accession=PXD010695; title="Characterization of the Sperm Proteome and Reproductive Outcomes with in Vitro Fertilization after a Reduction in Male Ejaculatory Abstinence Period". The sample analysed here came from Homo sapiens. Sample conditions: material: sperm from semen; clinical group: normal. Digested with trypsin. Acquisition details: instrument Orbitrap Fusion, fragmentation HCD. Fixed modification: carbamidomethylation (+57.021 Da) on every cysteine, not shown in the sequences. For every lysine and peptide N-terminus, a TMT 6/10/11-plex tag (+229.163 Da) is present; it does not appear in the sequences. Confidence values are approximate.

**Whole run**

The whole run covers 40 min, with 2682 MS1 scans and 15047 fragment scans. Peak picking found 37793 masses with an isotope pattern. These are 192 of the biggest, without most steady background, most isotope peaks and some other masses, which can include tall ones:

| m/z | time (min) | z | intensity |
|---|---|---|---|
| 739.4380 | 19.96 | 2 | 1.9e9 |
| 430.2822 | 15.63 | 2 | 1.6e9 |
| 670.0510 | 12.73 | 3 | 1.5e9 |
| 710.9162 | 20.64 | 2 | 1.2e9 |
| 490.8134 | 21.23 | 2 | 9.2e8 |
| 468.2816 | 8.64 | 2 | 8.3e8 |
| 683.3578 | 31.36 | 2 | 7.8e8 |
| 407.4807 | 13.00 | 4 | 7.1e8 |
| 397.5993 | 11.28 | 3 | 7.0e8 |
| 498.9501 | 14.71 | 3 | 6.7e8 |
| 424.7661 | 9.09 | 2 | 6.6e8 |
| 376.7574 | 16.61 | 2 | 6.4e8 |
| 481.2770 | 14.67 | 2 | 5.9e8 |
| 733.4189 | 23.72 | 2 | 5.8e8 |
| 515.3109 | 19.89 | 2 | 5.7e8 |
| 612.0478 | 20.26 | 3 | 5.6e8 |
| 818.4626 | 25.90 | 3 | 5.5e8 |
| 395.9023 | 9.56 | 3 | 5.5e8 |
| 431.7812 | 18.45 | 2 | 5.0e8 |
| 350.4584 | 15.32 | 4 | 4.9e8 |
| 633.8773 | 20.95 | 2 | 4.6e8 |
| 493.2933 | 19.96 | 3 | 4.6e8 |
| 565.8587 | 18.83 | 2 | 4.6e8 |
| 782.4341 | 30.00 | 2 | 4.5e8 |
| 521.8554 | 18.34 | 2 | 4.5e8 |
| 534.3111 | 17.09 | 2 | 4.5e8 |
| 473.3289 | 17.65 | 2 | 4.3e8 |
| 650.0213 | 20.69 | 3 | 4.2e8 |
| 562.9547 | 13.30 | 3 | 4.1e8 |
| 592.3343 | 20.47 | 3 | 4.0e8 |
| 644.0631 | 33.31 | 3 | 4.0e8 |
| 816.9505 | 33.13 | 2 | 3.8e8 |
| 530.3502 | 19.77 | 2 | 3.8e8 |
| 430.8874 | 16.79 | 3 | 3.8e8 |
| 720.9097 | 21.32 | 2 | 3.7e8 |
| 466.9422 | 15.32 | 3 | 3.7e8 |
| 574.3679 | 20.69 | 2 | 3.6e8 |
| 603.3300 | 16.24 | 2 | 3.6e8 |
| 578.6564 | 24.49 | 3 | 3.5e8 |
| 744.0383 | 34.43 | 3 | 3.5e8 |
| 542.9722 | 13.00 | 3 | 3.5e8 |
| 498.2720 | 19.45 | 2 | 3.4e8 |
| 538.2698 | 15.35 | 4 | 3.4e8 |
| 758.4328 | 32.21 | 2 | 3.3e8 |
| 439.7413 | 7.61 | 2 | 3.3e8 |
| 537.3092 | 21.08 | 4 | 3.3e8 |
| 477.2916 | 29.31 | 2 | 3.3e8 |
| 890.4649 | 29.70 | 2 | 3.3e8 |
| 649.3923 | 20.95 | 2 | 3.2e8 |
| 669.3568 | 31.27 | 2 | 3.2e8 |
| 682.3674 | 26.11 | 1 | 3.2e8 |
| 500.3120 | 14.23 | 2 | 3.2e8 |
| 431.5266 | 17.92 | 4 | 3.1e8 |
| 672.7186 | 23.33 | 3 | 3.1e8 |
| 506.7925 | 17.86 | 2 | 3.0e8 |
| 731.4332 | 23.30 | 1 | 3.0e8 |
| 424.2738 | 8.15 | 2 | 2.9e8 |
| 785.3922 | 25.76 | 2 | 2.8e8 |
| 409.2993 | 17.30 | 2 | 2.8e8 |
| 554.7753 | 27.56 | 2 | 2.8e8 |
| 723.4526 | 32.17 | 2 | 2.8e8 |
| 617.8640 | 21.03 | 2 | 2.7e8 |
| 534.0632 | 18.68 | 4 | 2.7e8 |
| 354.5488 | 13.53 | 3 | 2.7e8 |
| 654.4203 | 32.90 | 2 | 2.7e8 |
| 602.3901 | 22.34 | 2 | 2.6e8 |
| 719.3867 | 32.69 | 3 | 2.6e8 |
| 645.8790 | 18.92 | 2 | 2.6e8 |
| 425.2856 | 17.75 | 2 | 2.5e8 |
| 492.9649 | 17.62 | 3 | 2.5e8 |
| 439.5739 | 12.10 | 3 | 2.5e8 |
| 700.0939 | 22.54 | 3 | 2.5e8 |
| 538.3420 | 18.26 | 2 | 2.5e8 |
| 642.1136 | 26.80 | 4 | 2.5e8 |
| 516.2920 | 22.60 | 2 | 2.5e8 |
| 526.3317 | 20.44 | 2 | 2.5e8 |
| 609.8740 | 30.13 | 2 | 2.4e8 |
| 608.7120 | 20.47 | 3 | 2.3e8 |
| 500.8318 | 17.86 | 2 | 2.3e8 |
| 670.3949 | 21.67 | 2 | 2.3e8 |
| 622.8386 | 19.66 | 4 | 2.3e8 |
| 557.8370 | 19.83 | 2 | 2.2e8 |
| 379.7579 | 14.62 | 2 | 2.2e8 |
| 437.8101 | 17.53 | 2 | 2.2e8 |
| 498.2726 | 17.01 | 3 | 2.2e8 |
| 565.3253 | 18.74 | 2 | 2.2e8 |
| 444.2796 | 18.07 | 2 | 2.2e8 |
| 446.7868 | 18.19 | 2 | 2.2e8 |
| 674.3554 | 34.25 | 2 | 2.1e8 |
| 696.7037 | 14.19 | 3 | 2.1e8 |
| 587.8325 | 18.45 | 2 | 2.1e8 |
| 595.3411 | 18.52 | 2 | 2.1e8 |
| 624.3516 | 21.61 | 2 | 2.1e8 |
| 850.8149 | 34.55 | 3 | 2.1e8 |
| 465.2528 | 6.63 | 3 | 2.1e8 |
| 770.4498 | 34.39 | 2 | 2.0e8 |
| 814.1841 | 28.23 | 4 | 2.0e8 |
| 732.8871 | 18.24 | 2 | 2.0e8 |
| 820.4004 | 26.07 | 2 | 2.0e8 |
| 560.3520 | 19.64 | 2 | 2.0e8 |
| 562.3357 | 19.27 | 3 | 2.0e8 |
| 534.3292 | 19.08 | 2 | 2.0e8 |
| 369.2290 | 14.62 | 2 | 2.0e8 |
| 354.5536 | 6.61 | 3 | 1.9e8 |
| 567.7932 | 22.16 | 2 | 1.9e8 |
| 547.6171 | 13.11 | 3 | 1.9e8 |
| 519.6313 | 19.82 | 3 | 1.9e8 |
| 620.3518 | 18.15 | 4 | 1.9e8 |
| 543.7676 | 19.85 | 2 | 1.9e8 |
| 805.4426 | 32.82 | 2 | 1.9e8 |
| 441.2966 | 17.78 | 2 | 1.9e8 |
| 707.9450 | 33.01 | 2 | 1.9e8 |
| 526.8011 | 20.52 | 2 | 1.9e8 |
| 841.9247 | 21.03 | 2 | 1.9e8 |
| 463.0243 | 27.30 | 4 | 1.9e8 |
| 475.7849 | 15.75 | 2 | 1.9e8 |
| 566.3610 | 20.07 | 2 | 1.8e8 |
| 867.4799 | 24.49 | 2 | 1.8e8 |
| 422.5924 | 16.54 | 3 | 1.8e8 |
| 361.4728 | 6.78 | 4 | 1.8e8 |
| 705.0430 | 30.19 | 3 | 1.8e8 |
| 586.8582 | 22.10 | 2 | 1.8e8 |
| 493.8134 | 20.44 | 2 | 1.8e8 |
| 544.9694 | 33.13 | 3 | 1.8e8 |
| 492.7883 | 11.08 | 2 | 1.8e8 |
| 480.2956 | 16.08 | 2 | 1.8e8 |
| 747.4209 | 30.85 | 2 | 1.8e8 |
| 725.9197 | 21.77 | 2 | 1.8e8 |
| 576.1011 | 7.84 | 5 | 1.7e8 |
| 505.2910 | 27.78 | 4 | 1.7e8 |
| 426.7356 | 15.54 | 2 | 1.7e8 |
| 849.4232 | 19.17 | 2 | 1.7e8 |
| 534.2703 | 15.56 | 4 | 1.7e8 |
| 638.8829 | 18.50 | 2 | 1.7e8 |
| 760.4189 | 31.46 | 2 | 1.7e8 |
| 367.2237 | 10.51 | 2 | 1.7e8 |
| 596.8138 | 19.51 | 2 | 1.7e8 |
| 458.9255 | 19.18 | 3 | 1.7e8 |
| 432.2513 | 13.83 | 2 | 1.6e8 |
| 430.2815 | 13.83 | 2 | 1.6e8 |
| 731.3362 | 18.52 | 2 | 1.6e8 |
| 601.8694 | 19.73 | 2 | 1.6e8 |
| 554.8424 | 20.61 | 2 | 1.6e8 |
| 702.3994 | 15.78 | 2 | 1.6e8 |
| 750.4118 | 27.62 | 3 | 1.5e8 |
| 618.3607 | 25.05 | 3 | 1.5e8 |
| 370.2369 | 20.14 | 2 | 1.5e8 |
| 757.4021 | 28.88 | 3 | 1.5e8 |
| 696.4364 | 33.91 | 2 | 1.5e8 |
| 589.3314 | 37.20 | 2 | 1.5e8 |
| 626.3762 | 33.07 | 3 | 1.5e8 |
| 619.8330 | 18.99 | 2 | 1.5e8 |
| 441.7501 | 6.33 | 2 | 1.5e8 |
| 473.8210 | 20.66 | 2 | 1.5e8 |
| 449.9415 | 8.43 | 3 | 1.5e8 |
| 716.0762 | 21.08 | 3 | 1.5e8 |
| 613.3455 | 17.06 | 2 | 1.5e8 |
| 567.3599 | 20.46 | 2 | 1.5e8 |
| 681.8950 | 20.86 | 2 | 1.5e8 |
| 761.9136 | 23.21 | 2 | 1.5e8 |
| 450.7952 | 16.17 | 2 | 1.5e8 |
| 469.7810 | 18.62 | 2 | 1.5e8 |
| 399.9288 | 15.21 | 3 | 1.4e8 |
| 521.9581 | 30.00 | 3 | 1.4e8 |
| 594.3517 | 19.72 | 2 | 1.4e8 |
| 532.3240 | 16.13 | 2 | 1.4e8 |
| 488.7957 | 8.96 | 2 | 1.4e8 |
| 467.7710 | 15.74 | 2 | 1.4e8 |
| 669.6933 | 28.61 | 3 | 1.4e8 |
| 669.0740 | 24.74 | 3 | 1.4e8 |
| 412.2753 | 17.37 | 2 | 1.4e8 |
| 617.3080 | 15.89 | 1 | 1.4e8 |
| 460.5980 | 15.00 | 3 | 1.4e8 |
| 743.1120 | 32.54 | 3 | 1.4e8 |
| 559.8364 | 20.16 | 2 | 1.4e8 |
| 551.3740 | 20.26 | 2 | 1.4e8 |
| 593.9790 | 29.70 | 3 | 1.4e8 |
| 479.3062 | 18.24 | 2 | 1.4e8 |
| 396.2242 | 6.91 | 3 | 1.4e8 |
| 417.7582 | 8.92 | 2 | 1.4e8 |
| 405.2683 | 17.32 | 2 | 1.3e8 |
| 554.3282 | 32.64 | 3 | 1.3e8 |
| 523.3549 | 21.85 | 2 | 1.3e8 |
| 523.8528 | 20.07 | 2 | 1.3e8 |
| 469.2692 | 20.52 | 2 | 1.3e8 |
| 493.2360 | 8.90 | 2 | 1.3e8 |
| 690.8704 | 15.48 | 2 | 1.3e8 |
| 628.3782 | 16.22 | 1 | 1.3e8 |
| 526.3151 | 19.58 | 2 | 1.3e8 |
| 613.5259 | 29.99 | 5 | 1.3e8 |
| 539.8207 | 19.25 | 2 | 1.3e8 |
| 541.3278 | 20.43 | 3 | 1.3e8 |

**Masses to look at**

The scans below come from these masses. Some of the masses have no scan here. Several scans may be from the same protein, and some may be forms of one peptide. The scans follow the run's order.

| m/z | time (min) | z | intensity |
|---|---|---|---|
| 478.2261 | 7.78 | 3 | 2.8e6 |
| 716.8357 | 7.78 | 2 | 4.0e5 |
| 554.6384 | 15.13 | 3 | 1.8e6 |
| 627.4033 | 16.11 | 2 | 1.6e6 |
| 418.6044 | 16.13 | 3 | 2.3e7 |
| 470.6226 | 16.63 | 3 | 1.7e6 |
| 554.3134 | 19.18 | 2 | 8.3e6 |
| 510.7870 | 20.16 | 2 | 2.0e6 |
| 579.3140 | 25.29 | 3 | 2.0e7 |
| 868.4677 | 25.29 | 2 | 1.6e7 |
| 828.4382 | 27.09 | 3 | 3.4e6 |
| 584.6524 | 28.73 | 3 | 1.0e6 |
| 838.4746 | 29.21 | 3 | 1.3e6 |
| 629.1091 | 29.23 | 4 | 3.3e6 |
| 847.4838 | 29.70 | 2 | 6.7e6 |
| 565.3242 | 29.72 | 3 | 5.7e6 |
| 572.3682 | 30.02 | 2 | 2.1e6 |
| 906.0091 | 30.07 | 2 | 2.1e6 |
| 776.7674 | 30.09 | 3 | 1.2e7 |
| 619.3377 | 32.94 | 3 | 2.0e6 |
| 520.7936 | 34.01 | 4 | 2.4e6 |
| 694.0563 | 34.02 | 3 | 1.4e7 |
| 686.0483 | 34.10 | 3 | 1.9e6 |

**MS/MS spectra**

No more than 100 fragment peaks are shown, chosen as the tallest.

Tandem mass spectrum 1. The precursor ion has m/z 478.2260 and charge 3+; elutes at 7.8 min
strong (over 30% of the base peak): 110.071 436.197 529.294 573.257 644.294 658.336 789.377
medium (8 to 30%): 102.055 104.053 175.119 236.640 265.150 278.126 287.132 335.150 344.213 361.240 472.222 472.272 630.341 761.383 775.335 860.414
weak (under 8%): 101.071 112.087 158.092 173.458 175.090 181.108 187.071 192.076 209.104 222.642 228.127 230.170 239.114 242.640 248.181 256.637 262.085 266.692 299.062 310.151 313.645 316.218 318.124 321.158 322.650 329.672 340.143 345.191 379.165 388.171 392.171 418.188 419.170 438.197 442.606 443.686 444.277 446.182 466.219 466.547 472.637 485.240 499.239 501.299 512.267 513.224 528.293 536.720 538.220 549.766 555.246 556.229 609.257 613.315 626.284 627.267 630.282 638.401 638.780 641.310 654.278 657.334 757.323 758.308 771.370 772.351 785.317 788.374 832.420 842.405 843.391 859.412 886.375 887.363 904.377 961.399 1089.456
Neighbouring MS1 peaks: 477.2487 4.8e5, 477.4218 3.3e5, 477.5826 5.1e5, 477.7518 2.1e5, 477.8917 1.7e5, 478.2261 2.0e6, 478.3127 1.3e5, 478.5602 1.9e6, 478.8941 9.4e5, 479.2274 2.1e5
Matched peaks: 175.119 [y1 +R], 335.150 [y2 +C], 436.197 [y3 +T], 573.257 [y4 +H], 287.132 [y4++], 644.294 [y5 +A], 322.650 [y5++], 775.335 [y6 +M], 388.171 [y6++], 904.377 [y7 +E], 961.399 [y8 +G], 1089.456 [y9 +Q], 344.213 [b1 +N], 472.272 [b2 +Q], 529.294 [b3 +G], 658.336 [b4 +E], 789.377 [b5 +M], 860.414 [b6 +A], 499.239 [b7++ +H], 549.766 [b8++ +T], 158.092 [y1-NH3], 318.124 [y2-NH3], 418.188 [y3-H2O], 419.170 [y3-NH3], 555.246 [y4-H2O], 556.229 [y4-NH3], 278.126 [y4-H2O++], 626.284 [y5-H2O], 627.267 [y5-NH3], 313.645 [y5-H2O++], 757.323 [y6-H2O], 758.308 [y6-NH3], 379.165 [y6-H2O++], 443.686 [y7-H2O++], 536.720 [y9-NH3++], 512.267 [b3-NH3], 641.310 [b4-NH3], 771.370 [b5-H2O], 772.351 [b5-NH3], 842.405 [b6-H2O], 843.391 [b6-NH3], 316.218 [a1], 444.277 [a2], 501.299 [a3], 630.341 [a4], 761.383 [a5], 832.420 [a6], 472.222 [p-H2O+++], 181.108 [internal AH-CO], 187.071 [internal GE], 209.104 [internal AH], 239.114 [internal HT], 262.085 [internal TC], 310.151 [internal AHT], 340.143 [internal MAH], 101.071 [immonium Q], 102.055 [immonium E], 104.053 [immonium M], 110.071 [immonium H], 112.087 [immonium R-NH3], 230.170 [intact tag]
Best candidate: NQGEMAHTCR 0.99
Source protein: Oxysterol-binding protein 2 (OSBP2, Q969R2)

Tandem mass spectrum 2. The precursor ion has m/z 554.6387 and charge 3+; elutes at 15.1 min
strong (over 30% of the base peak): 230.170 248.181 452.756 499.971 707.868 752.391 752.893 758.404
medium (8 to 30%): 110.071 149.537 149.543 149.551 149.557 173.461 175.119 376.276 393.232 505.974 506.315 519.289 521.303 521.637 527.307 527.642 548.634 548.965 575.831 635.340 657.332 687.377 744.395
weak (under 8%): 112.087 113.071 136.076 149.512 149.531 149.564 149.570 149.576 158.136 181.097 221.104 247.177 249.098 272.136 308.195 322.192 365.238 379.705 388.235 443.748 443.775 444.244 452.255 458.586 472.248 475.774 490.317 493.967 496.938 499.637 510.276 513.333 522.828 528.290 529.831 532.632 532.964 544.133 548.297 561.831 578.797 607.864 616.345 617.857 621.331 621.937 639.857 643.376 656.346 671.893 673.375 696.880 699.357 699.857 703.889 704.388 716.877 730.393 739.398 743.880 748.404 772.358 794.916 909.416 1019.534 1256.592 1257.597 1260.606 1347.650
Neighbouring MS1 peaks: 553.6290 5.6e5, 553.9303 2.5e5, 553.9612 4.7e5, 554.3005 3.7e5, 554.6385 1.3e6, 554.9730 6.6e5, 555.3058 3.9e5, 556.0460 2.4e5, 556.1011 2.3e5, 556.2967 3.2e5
Matched peaks: none
Best candidate: none found

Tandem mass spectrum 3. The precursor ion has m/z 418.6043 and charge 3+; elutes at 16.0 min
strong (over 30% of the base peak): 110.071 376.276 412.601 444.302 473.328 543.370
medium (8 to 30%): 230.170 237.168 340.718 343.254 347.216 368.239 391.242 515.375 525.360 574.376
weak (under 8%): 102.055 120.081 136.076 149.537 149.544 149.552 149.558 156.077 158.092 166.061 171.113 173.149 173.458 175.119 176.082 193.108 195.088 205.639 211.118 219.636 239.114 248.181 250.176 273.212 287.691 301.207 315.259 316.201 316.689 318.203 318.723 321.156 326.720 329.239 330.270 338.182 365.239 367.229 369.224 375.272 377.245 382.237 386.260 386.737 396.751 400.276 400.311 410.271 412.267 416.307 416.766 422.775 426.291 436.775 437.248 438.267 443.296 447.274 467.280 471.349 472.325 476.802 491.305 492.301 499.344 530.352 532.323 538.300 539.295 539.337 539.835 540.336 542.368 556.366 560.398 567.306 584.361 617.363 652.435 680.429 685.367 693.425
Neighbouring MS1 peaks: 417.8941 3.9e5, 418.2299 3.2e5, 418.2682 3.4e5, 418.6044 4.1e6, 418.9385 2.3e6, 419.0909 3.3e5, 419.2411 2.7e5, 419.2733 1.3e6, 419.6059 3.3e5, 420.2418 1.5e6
Matched peaks: 376.276 [y1 +K], 473.328 [y2 +P], 237.168 [y2++], 574.376 [y3 +T], 287.691 [y3++], 343.254 [b1 +L], 444.302 [b2 +T], 543.370 [b3 +V], 680.429 [b4 +H], 340.718 [b4++], 391.242 [b5++ +T], 556.366 [y3-H2O], 693.425 [y4-H2O], 347.216 [y4-H2O++], 396.751 [y5-H2O++], 447.274 [y6-H2O++], 426.291 [b2-H2O], 525.360 [b3-H2O], 382.237 [b5-H2O++], 315.259 [a1], 416.307 [a2], 515.375 [a3], 652.435 [a4], 412.601 [p-H2O+++], 211.118 [internal HT-CO], 239.114 [internal HT], 338.182 [internal TVH], 110.071 [immonium H], 230.170 [intact tag]
Best candidate: LTVHTPK 0.99
Source protein: Schlafen-like protein 1 (SLFNL1, Q499Z3)

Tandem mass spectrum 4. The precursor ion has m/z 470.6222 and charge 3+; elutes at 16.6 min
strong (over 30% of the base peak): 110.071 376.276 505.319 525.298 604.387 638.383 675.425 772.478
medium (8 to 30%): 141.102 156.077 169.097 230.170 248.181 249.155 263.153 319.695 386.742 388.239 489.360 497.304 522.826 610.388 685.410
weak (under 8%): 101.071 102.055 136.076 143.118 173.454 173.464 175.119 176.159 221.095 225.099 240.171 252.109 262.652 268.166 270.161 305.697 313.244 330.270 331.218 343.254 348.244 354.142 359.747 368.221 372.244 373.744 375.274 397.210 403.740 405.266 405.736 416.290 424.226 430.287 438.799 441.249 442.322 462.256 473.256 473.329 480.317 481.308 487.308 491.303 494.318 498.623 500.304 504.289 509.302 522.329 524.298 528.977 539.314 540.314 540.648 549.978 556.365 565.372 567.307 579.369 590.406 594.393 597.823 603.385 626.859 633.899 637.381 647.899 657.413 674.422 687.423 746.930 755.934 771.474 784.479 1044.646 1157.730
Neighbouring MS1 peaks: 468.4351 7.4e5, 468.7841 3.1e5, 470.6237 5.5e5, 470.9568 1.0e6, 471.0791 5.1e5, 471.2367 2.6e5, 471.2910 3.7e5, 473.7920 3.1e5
Matched peaks: 376.276 [y1 +K], 505.319 [y2 +E], 604.387 [y3 +V], 675.425 [y4 +A], 772.478 [y5 +P], 386.742 [y5++], 331.218 [b1 +T], 388.239 [b2 +G], 525.298 [b3 +H], 263.153 [b3++], 638.383 [b4 +L], 319.695 [b4++], 368.221 [b5++ +P], 403.740 [b6++ +A], 487.308 [y2-H2O], 657.413 [y4-H2O], 497.304 [a3], 610.388 [a4], 141.102 [internal PA-CO], 169.097 [internal PA], 268.166 [internal PAV], 397.210 [internal PAVE], 102.055 [immonium E], 110.071 [immonium H], 230.170 [intact tag]
Best candidate: TGHLPAVEK 0.99
Source protein: Ankyrin repeat and SAM domain-containing protein 1A (ANKS1A, Q92625)

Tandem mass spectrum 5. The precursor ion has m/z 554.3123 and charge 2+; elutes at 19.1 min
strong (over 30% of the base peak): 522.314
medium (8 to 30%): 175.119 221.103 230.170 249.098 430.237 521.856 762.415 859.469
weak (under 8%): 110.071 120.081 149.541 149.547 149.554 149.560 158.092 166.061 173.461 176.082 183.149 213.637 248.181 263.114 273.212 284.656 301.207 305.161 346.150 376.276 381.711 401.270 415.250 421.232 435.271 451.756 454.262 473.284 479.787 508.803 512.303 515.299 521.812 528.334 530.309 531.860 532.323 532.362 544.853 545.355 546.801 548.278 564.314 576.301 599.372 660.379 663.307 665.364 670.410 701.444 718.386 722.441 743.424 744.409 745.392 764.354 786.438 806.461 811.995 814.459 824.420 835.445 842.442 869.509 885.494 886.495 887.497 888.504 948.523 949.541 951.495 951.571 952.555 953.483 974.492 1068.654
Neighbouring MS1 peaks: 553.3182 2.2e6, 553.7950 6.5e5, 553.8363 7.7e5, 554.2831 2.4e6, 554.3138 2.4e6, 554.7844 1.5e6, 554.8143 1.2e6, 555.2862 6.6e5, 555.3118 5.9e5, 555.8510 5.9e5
Matched peaks: 175.119 [y1 +R], 435.271 [y3 +LF], 532.323 [y4 +P], 660.379 [y5 +Q], 301.207 [b1 +A], 576.301 [b3 +M[Oxidation]Q], 786.438 [b5 +PL], 158.092 [y1-NH3], 305.161 [y2-NH3], 515.299 [y4-NH3], 743.424 [y6-CH4SO], 512.303 [b3-CH4SO], 722.441 [b5-CH4SO], 869.509 [b6-CH4SO], 273.212 [a1], 522.314 [p-CH4SO++], 120.081 [immonium F], 230.170 [intact tag]
Best candidate: AM[Oxidation]QPLFR 0.90
Source protein: Thioredoxin domain-containing protein 3 (NME8, Q8N427)

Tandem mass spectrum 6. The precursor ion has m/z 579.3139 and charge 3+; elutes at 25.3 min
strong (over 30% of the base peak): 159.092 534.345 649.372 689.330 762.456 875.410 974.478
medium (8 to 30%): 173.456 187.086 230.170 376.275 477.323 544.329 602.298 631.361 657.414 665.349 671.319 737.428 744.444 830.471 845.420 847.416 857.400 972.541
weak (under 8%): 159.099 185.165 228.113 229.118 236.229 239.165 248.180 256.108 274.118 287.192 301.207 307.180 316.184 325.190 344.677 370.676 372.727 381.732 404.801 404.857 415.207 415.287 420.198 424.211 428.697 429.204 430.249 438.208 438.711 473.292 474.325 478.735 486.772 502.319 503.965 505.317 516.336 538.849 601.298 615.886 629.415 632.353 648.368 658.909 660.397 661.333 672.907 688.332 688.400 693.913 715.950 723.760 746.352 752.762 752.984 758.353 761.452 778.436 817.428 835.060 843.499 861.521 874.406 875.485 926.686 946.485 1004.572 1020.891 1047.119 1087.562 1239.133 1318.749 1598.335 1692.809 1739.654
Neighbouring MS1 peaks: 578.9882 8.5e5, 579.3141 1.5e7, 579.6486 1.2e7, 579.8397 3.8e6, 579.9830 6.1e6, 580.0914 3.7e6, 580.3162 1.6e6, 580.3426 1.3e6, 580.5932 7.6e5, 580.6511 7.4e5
Matched peaks: 376.275 [y1 +K], 477.323 [y2 +T], 239.165 [y2++], 534.345 [y3 +G], 649.372 [y4 +N[Deamidated]], 325.190 [y4++], 762.456 [y5 +L], 381.732 [y5++], 861.521 [y6 +V], 301.207 [b1 +A], 430.249 [b2 +E], 602.298 [b4 +GD], 689.330 [b5 +S], 875.410 [b6 +W], 974.478 [b7 +V], 1087.562 [b8 +L], 516.336 [y3-H2O], 631.361 [y4-H2O], 316.184 [y4-H2O++], 744.444 [y5-H2O], 372.727 [y5-H2O++], 671.319 [b5-H2O], 857.400 [b6-H2O], 661.333 [a5], 847.416 [a6], 946.485 [a7], 229.118 [internal LN[Deamidated]], 256.108 [internal SW-H2O], 274.118 [internal SW], 159.092 [immonium W], 230.170 [intact tag]
Best candidate: AEGDSWVLN[Deamidated]GTK 0.99
Source protein: Short-chain specific acyl-CoA dehydrogenase, mitochondrial (ACADS, P16219)

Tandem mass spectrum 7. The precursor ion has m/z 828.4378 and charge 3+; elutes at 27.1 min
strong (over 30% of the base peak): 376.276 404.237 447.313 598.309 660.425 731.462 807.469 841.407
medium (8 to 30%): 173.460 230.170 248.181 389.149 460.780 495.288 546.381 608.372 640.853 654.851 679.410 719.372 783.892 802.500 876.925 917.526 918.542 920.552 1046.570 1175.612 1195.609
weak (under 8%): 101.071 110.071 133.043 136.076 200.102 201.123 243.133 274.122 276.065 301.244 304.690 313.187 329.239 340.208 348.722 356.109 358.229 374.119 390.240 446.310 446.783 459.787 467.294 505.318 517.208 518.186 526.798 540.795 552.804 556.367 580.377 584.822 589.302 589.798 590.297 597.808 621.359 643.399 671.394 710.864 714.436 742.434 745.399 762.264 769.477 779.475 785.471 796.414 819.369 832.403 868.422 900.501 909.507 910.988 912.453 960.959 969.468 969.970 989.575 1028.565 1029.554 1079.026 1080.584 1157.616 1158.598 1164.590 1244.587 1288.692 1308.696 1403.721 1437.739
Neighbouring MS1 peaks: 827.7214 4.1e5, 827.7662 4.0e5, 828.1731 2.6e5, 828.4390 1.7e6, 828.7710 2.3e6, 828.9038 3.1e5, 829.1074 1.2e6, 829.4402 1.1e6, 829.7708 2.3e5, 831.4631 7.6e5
Matched peaks: 376.276 [y1 +K], 447.313 [y2 +A], 546.381 [y3 +V], 660.425 [y4 +N], 731.462 [y5 +A], 802.500 [y6 +A], 917.526 [y7 +D], 1046.570 [y8 +E], 1175.612 [y9 +E], 1288.692 [y10 +I], 1403.721 [y11 +D], 358.229 [b1 +Q], 495.288 [b2 +H], 608.372 [b3 +L], 304.690 [b3++], 679.410 [b4 +A], 340.208 [b4++], 807.469 [b5 +Q], 404.237 [b5++], 920.552 [b6 +L], 460.780 [b6++], 1080.584 [b7 +C], 540.795 [b7++], 1195.609 [b8 +D], 598.309 [b8++], 1308.696 [b9 +I], 654.851 [b9++], 1437.739 [b10 +E], 719.372 [b10++], 783.892 [b11++ +E], 841.407 [b12++ +D], 876.925 [b13++ +A], 969.468 [b15++ +AN], 643.399 [y4-NH3], 714.436 [y5-NH3], 785.471 [y6-NH3], 900.501 [y7-NH3], 1028.565 [y8-H2O], 589.302 [b8-H2O++], 589.798 [b8-NH3++], 710.864 [b10-NH3++], 832.403 [b12-H2O++], 960.959 [b15-NH3++], 467.294 [a2], 580.377 [a3], 779.475 [a5], 200.102 [internal AQ], 243.133 [internal IE], 274.122 [internal LC], 276.065 [internal CD], 313.187 [internal LAQ], 356.109 [internal EED-H2O], 374.119 [internal EED], 389.149 [internal LCD], 517.208 [internal QLCD], 101.071 [immonium Q], 110.071 [immonium H], 133.043 [immonium C(cam)], 230.170 [intact tag], 590.297 [b8-NH3++ 13C], 969.970 [b15++ 13C]
Best candidate: QHLAQLCDIEEDAANVAK 0.99
Source protein: Thioredoxin domain-containing protein 3 (NME8, Q8N427)

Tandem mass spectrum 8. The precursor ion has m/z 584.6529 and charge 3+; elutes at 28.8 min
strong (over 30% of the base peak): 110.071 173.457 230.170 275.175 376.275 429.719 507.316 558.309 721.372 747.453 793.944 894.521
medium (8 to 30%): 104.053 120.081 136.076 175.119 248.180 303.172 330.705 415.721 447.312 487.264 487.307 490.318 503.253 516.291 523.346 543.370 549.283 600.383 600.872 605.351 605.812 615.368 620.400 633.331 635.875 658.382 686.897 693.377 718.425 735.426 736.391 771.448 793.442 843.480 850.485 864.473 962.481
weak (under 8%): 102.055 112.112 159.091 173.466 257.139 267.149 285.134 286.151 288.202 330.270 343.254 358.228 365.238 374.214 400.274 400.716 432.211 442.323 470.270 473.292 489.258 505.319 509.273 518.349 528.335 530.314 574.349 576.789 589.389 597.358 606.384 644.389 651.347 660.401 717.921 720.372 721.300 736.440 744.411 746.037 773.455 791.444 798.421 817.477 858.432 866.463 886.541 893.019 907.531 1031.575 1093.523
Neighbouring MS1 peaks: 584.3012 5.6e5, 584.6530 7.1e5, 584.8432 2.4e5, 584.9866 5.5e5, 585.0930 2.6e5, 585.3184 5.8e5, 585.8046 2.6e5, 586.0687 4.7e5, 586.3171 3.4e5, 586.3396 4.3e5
Matched peaks: 175.119 [y1 +R], 374.214 [y3 +AQ], 600.383 [y5 +IL], 747.453 [y6 +F], 894.521 [y7 +F], 1031.575 [y8 +H], 516.291 [y8++], 489.258 [y12+++], 358.228 [b2 +GA], 558.309 [b4 +EA], 721.372 [b5 +Y], 858.432 [b6 +H], 429.719 [b6++], 503.253 [b7++ +F], 576.789 [b8++ +F], 633.331 [b9++ +I], 286.151 [y2-NH3], 470.270 [y4-NH3], 530.314 [a4], 693.377 [a5], 257.139 [internal HF-CO], 285.134 [internal HF], 102.055 [immonium E], 110.071 [immonium H], 120.081 [immonium F], 136.076 [immonium Y], 230.170 [intact tag]
Best candidate: GAEAYHFFILAQR 0.99
Source protein: WD repeat-containing protein 35 (WDR35, Q9P2L0)

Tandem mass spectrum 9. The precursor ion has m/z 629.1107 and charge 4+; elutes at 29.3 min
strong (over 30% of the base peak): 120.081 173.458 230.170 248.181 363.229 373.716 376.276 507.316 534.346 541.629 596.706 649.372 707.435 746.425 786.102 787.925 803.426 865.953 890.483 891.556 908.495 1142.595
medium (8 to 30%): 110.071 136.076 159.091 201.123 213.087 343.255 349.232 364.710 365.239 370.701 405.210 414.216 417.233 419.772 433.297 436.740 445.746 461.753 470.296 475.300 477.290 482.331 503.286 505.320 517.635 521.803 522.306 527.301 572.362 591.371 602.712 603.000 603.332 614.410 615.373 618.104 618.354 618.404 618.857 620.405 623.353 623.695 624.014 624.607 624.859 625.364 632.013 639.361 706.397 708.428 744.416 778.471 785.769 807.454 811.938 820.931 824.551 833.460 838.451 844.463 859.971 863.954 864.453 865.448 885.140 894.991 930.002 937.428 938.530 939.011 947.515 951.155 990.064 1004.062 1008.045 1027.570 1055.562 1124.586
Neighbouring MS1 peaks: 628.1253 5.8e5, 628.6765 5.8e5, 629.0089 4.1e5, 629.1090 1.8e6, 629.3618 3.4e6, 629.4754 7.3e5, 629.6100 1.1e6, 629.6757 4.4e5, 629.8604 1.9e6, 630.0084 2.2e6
Matched peaks: 376.276 [y1 +K], 507.316 [y2 +M], 620.405 [y3 +I], 707.435 [y4 +S], 778.471 [y5 +A], 891.556 [y6 +L], 639.361 [y9++ +RDD], 787.925 [y12++ +PAE], 838.451 [y13++ +T], 894.991 [y14++ +L], 1008.045 [y16++ +PE], 363.229 [b4++], 419.772 [b5++ +L], 470.296 [b6++ +T], 618.857 [b9++ +PAE], 503.286 [b11+++ +RD], 811.938 [b12++ +D], 541.629 [b12+++], 603.000 [b14+++ +LA], 947.515 [b15++ +S], 632.013 [b15+++], 1004.062 [b16++ +I], 482.331 [b2-NH3], 708.428 [b4-NH3], 803.426 [b12-NH3++], 859.971 [b13-NH3++], 939.011 [b15-NH3++], 624.607 [p-H2O++++], 624.859 [p-NH3++++], 230.170 [intact tag], 603.332 [b14+++ 13C]
Best candidate: RLPELTPAERDDLASIMK 0.98
Source protein: Galactose-1-phosphate uridylyltransferase (GALT, P07902)

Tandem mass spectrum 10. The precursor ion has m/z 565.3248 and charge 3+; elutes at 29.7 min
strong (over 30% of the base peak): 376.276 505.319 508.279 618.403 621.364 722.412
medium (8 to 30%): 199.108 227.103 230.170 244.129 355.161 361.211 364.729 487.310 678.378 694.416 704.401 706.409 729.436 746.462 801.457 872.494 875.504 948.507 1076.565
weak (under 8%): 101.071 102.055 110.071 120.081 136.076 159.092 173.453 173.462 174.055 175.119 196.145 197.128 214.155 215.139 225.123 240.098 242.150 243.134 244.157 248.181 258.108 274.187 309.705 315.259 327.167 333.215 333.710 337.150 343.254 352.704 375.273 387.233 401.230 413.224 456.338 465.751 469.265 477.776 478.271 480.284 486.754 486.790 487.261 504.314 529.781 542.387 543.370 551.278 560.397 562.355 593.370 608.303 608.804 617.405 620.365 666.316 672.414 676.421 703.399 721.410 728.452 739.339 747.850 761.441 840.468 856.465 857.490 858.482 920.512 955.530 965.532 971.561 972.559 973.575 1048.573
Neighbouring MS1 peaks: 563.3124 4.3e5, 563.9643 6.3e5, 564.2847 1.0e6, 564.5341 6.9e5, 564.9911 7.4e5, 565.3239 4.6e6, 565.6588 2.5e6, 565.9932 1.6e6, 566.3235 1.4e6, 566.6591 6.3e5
Matched peaks: 376.276 [y1 +K], 505.319 [y2 +E], 618.403 [y3 +I], 309.705 [y3++], 746.462 [y4 +Q], 875.504 [y5 +E], 972.559 [y6 +P], 361.211 [b1 +M], 508.279 [b2 +F], 621.364 [b3 +L], 722.412 [b4 +T], 948.507 [b6 +PE], 1076.565 [b7 +Q], 487.310 [y2-H2O], 244.157 [y2-H2O++], 728.452 [y4-H2O], 729.436 [y4-NH3], 364.729 [y4-H2O++], 857.490 [y5-H2O], 858.482 [y5-NH3], 955.530 [y6-NH3], 477.776 [y6-H2O++], 478.271 [y6-NH3++], 704.401 [b4-H2O], 801.457 [b5-H2O], 333.215 [a1], 480.284 [a2], 593.370 [a3], 694.416 [a4], 920.512 [a6], 1048.573 [a7], 197.128 [internal LT-H2O], 199.108 [internal TP], 214.155 [internal QI-CO], 215.139 [internal LT], 225.123 [internal IE-H2O], 227.103 [internal PE], 240.098 [internal EQ-H2O], 242.150 [internal QI], 243.134 [internal IE], 258.108 [internal EQ], 337.150 [internal PEQ-H2O], 355.161 [internal PEQ], 101.071 [immonium Q], 102.055 [immonium E], 120.081 [immonium F], 230.170 [intact tag]
Best candidate: MFLTPEQIEK 0.99
Source protein: Thioredoxin domain-containing protein 3 (NME8, Q8N427)

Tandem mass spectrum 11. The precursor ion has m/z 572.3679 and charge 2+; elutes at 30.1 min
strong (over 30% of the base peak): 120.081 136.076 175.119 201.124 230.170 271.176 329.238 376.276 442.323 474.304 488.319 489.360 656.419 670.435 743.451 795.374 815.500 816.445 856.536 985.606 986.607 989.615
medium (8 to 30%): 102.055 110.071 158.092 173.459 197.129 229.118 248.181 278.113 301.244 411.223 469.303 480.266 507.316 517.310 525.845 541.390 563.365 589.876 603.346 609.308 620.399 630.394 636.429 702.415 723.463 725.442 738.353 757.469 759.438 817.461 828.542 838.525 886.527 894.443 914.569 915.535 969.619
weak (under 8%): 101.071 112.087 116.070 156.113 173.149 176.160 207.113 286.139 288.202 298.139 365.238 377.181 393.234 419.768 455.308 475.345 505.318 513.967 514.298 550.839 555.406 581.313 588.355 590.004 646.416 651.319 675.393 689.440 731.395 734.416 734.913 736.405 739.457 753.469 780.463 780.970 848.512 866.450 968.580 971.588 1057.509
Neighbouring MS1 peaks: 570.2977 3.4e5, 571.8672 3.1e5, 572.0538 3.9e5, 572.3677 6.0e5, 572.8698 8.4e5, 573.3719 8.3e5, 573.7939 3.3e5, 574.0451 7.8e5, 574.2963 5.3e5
Matched peaks: 175.119 [y1 +R], 288.202 [y2 +L], 474.304 [y4 +SV], 702.415 [y6 +ID], 815.500 [y7 +L], 329.238 [b1 +V], 442.323 [b2 +L], 555.406 [b3 +I], 670.435 [b4 +D], 757.469 [b5 +S], 856.536 [b6 +V], 969.619 [b7 +L], 158.092 [y1-NH3], 271.176 [y2-NH3], 739.457 [b5-H2O], 838.525 [b6-H2O], 301.244 [a1], 828.542 [a6], 563.365 [p-H2O++], 112.087 [immonium R-NH3], 230.170 [intact tag]
Best candidate: VLIDSVLR 0.99
Source protein: ATP-dependent RNA helicase DHX29 (DHX29, Q7Z478)

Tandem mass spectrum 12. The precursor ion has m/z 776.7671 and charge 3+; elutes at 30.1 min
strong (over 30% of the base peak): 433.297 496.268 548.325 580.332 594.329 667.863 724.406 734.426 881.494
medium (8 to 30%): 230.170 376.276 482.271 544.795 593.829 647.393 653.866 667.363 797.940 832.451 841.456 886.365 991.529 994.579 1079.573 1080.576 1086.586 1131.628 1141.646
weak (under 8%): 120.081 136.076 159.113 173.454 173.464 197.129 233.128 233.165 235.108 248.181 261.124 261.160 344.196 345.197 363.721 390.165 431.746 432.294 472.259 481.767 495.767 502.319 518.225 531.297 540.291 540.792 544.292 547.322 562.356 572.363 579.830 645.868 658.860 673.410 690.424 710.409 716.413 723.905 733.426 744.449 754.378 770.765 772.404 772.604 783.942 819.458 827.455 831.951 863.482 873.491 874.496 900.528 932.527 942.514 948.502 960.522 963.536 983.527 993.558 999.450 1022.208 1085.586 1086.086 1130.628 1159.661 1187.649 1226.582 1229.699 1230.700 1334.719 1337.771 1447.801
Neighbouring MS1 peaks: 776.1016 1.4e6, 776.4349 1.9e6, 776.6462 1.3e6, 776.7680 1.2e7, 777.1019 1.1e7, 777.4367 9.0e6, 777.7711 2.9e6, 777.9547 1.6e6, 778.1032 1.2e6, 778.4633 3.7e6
Matched peaks: 376.276 [y1 +K], 433.297 [y2 +G], 548.325 [y3 +N[Deamidated]], 647.393 [y4 +V], 734.426 [y5 +S], 881.494 [y6 +F], 994.579 [y7 +L], 1141.646 [y8 +F], 1337.771 [y10 +PV], 345.197 [b1 +D], 431.746 [b3++ +KC], 991.529 [b4 +E], 496.268 [b4++], 544.795 [b5++ +P], 1187.649 [b6 +V], 594.329 [b6++], 1334.719 [b7 +F], 667.863 [b7++], 1447.801 [b8 +L], 724.406 [b8++], 797.940 [b9++ +F], 841.456 [b10++ +S], 948.502 [b12++ +VN[Deamidated]], 531.297 [y3-NH3], 716.413 [y5-H2O], 863.482 [y6-H2O], 658.860 [b7-H2O++], 832.451 [b10-H2O++], 963.536 [a4], 1159.661 [a6], 770.765 [p-H2O+++], 197.129 [internal PV], 233.165 [internal FL-CO], 235.108 [internal FS], 261.160 [internal FL], 344.196 [internal PVF], 120.081 [immonium F], 230.170 [intact tag]
Best candidate: DKCEPVFLFSVN[Deamidated]GK 0.99
Source protein: Thioredoxin domain-containing protein 3 (NME8, Q8N427)

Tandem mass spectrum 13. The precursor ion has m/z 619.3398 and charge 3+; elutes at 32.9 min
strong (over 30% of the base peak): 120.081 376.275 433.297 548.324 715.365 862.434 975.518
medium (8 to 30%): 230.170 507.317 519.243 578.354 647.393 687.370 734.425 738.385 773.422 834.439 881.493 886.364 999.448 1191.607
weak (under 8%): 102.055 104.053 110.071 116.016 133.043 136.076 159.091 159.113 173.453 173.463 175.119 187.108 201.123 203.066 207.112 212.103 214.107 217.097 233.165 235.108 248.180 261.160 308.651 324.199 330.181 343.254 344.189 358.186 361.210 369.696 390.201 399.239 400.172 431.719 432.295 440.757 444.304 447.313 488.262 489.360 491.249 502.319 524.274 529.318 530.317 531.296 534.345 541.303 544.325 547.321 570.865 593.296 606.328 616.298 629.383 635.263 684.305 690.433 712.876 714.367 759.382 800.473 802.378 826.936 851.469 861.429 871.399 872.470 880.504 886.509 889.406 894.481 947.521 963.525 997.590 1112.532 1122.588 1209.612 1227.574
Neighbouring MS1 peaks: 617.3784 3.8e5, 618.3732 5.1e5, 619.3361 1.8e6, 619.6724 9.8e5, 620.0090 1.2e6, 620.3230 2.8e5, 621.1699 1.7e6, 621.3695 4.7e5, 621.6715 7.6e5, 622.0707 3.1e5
Relative to scan 12, the neutral mass is about 472.28 Da lighter. Recurring here: scan 12's y1, y2, y3, y4, y5 and y6. Moved by the same mass: that scan's b4 to 519.243 (b2 here), b6 to 715.365 (b4 here), b7 to 862.434 (b5 here), b8 to 975.518 (b6 here).
Matched peaks: 376.275 [y1 +K], 433.297 [y2 +G], 548.324 [y3 +N[Deamidated]], 647.393 [y4 +V], 324.199 [y4++], 734.425 [y5 +S], 881.493 [y6 +F], 390.201 [b1 +C], 519.243 [b2 +E], 616.298 [b3 +P], 715.365 [b4 +V], 862.434 [b5 +F], 975.518 [b6 +L], 1122.588 [b7 +F], 1209.612 [b8 +S], 530.317 [y3-H2O], 531.296 [y3-NH3], 629.383 [y4-H2O], 1191.607 [b8-H2O], 491.249 [a2], 687.370 [a4], 834.439 [a5], 947.521 [a6], 159.113 [internal SV-CO], 187.108 [internal SV], 207.112 [internal FS-CO], 217.097 [internal FS-H2O], 233.165 [internal FL-CO], 235.108 [internal FS], 261.160 [internal FL], 102.055 [immonium E], 120.081 [immonium F], 133.043 [immonium C(cam)], 230.170 [intact tag]
Best candidate: CEPVFLFSVN[Deamidated]GK 0.99
Source protein: Thioredoxin domain-containing protein 3 (NME8, Q8N427)

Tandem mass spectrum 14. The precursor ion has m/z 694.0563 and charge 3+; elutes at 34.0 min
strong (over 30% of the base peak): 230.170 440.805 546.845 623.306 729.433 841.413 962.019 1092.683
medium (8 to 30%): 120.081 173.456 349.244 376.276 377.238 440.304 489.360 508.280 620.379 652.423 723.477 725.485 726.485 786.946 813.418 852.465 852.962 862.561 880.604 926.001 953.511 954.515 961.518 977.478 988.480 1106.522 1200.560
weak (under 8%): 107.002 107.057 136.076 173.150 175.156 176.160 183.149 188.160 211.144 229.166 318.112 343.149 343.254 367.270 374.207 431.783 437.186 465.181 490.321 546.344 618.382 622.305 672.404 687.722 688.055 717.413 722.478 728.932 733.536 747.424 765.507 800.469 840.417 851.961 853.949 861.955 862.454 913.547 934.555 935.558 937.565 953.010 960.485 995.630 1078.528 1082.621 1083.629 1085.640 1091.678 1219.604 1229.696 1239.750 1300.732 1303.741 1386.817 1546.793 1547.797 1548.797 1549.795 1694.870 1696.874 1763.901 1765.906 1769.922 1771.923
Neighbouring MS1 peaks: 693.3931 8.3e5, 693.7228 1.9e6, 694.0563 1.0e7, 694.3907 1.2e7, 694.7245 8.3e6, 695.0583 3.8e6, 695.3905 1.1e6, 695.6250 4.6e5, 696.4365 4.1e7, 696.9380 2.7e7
Matched peaks: 376.276 [y1 +K], 733.536 [y2 +K], 367.270 [y2++], 880.604 [y3 +F], 440.805 [y3++], 995.630 [y4 +D], 1092.683 [y5 +P], 546.845 [y5++], 1239.750 [y6 +F], 620.379 [y6++], 1386.817 [y7 +F], 729.433 [y8++ +A], 786.946 [y9++ +D], 852.465 [y10++ +M], 377.238 [b1 +F], 508.280 [b2 +M], 623.306 [b3 +D], 841.413 [b5 +AF], 988.480 [b6 +F], 1200.560 [b8 +PD], 349.244 [a1], 813.418 [a5], 960.485 [a6], 688.055 [p-H2O+++], 318.112 [internal MDA], 465.181 [internal MDAF], 717.413 [internal PDFK], 120.081 [immonium F], 230.170 [intact tag], 852.962 [y10++ 13C]
Best candidate: FMDAFFPDFKK 0.99
Source protein: Thioredoxin domain-containing protein 3 (NME8, Q8N427)

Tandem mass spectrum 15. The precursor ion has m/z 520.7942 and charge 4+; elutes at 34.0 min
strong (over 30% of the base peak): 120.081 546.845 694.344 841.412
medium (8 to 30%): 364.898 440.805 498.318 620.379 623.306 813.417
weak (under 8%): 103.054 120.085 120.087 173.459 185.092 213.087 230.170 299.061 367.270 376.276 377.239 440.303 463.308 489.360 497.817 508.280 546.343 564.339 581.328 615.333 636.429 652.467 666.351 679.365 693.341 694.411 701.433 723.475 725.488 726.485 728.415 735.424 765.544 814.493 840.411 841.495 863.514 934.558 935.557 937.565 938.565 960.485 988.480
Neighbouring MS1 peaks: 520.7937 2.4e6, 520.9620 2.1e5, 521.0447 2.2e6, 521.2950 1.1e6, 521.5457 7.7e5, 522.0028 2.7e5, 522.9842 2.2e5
The same neutral mass as scan 14, in a different charge state and at about the same time. Shared peaks include that scan's b3, b5, b6, y1, y2++, y3++, y5++ and y6++.
Matched peaks: 376.276 [y1 +K], 367.270 [y2++ +K], 440.805 [y3++ +F], 498.318 [y4++ +D], 546.845 [y5++ +P], 364.898 [y5+++], 620.379 [y6++ +F], 377.239 [b1 +F], 508.280 [b2 +M], 623.306 [b3 +D], 694.344 [b4 +A], 841.412 [b5 +F], 988.480 [b6 +F], 666.351 [a4], 813.417 [a5], 960.485 [a6], 185.092 [internal PD-CO], 213.087 [internal PD], 120.081 [immonium F], 230.170 [intact tag]
Best candidate: FMDAFFPDFKK 0.99
Source protein: Thioredoxin domain-containing protein 3 (NME8, Q8N427)

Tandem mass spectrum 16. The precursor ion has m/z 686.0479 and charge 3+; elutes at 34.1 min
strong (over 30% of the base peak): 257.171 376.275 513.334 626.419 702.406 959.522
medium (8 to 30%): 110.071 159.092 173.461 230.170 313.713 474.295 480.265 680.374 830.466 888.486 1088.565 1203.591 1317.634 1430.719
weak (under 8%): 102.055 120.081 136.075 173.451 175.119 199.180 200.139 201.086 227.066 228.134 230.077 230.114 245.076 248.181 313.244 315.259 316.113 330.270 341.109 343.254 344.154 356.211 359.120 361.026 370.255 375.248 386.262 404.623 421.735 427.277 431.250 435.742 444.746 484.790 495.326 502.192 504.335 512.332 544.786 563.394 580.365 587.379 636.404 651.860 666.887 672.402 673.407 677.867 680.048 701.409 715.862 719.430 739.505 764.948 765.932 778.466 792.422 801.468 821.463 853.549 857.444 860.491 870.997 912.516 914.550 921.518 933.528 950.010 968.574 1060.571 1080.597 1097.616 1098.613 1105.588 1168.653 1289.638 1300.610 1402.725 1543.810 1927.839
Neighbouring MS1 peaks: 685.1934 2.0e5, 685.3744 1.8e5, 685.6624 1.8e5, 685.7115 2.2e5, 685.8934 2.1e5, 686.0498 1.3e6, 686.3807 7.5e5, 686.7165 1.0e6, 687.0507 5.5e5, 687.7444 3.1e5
Matched peaks: 376.275 [y1 +K], 513.334 [y2 +H], 257.171 [y2++], 626.419 [y3 +I], 313.713 [y3++], 739.505 [y4 +L], 370.255 [y4++], 853.549 [y5 +N], 427.277 [y5++], 968.574 [y6 +D], 484.790 [y6++], 1097.616 [y7 +E], 1168.653 [y8 +A], 677.867 [y9++ +W], 857.444 [y12++ +MLD], 343.254 [b1 +L], 474.295 [b2 +M], 587.379 [b3 +L], 702.406 [b4 +D], 888.486 [b5 +W], 959.522 [b6 +A], 1088.565 [b7 +E], 1203.591 [b8 +D], 1317.634 [b9 +N], 1430.719 [b10 +L], 1543.810 [b11 +I], 495.326 [y2-H2O], 1080.597 [y7-NH3], 1300.610 [b9-NH3], 315.259 [a1], 860.491 [a5], 1060.571 [a7], 1289.638 [a9], 1402.725 [a10], 680.048 [p-H2O+++], 680.374 [p-NH3+++], 200.139 [internal NL-CO], 201.086 [internal AE], 227.066 [internal ED-H2O], 228.134 [internal NL], 230.077 [internal DN], 245.076 [internal ED], 316.113 [internal AED], 341.109 [internal EDN-H2O], 359.120 [internal EDN], 502.192 [internal DWAE], 102.055 [immonium E], 110.071 [immonium H], 159.092 [immonium W], 230.170 [intact tag], 1098.613 [y7 13C]
Best candidate: LMLDWAEDNLIHK 0.99
Source protein: NACHT, LRR and PYD domains-containing protein 2 (NLRP2, Q9NX02)

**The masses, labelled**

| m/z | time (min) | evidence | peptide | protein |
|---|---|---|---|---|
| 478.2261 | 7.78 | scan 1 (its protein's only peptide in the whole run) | NQGEMAHTCR | OSBP2 (rests on one peptide) |
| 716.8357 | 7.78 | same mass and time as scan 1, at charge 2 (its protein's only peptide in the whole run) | NQGEMAHTCR | OSBP2 (rests on one peptide) |
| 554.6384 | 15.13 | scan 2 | not assigned | - |
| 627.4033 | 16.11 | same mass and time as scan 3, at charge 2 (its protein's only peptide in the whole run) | LTVHTPK | SLFNL1 (rests on one peptide) |
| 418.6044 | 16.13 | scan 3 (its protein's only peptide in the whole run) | LTVHTPK | SLFNL1 (rests on one peptide) |
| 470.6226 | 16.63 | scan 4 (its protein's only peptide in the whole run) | TGHLPAVEK | ANKS1A (rests on one peptide) |
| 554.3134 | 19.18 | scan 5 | AM[Oxidation]QPLFR | NME8 |
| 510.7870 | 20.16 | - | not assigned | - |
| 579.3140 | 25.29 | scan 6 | AEGDSWVLN[Deamidated]GTK | ACADS |
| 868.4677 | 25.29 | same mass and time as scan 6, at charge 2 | AEGDSWVLN[Deamidated]GTK | ACADS |
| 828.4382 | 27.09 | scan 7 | QHLAQLCDIEEDAANVAK | NME8 |
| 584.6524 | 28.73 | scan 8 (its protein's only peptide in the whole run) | GAEAYHFFILAQR | WDR35 (rests on one peptide) |
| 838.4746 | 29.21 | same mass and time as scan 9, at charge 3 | RLPELTPAERDDLASIMK | GALT |
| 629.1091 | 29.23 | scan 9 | RLPELTPAERDDLASIMK | GALT |
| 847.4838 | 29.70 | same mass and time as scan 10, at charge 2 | MFLTPEQIEK | NME8 |
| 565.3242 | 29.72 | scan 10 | MFLTPEQIEK | NME8 |
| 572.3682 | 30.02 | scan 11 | VLIDSVLR | DHX29 |
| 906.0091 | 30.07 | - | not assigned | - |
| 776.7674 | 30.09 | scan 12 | DKCEPVFLFSVN[Deamidated]GK | NME8 |
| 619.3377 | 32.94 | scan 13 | CEPVFLFSVN[Deamidated]GK | NME8 |
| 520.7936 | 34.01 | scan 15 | FMDAFFPDFKK | NME8 |
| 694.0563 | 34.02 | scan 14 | FMDAFFPDFKK | NME8 |
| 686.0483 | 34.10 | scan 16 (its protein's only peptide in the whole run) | LMLDWAEDNLIHK | NLRP2 (rests on one peptide) |

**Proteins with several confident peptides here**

- Scans 5, 7, 10, 12, 13, 14 and 15: 6 peptides of Thioredoxin domain-containing protein 3 (NME8, Q8N427). These scans cover residues 44-50, 80-93, 281-309 and 486-495 of its 588 residues.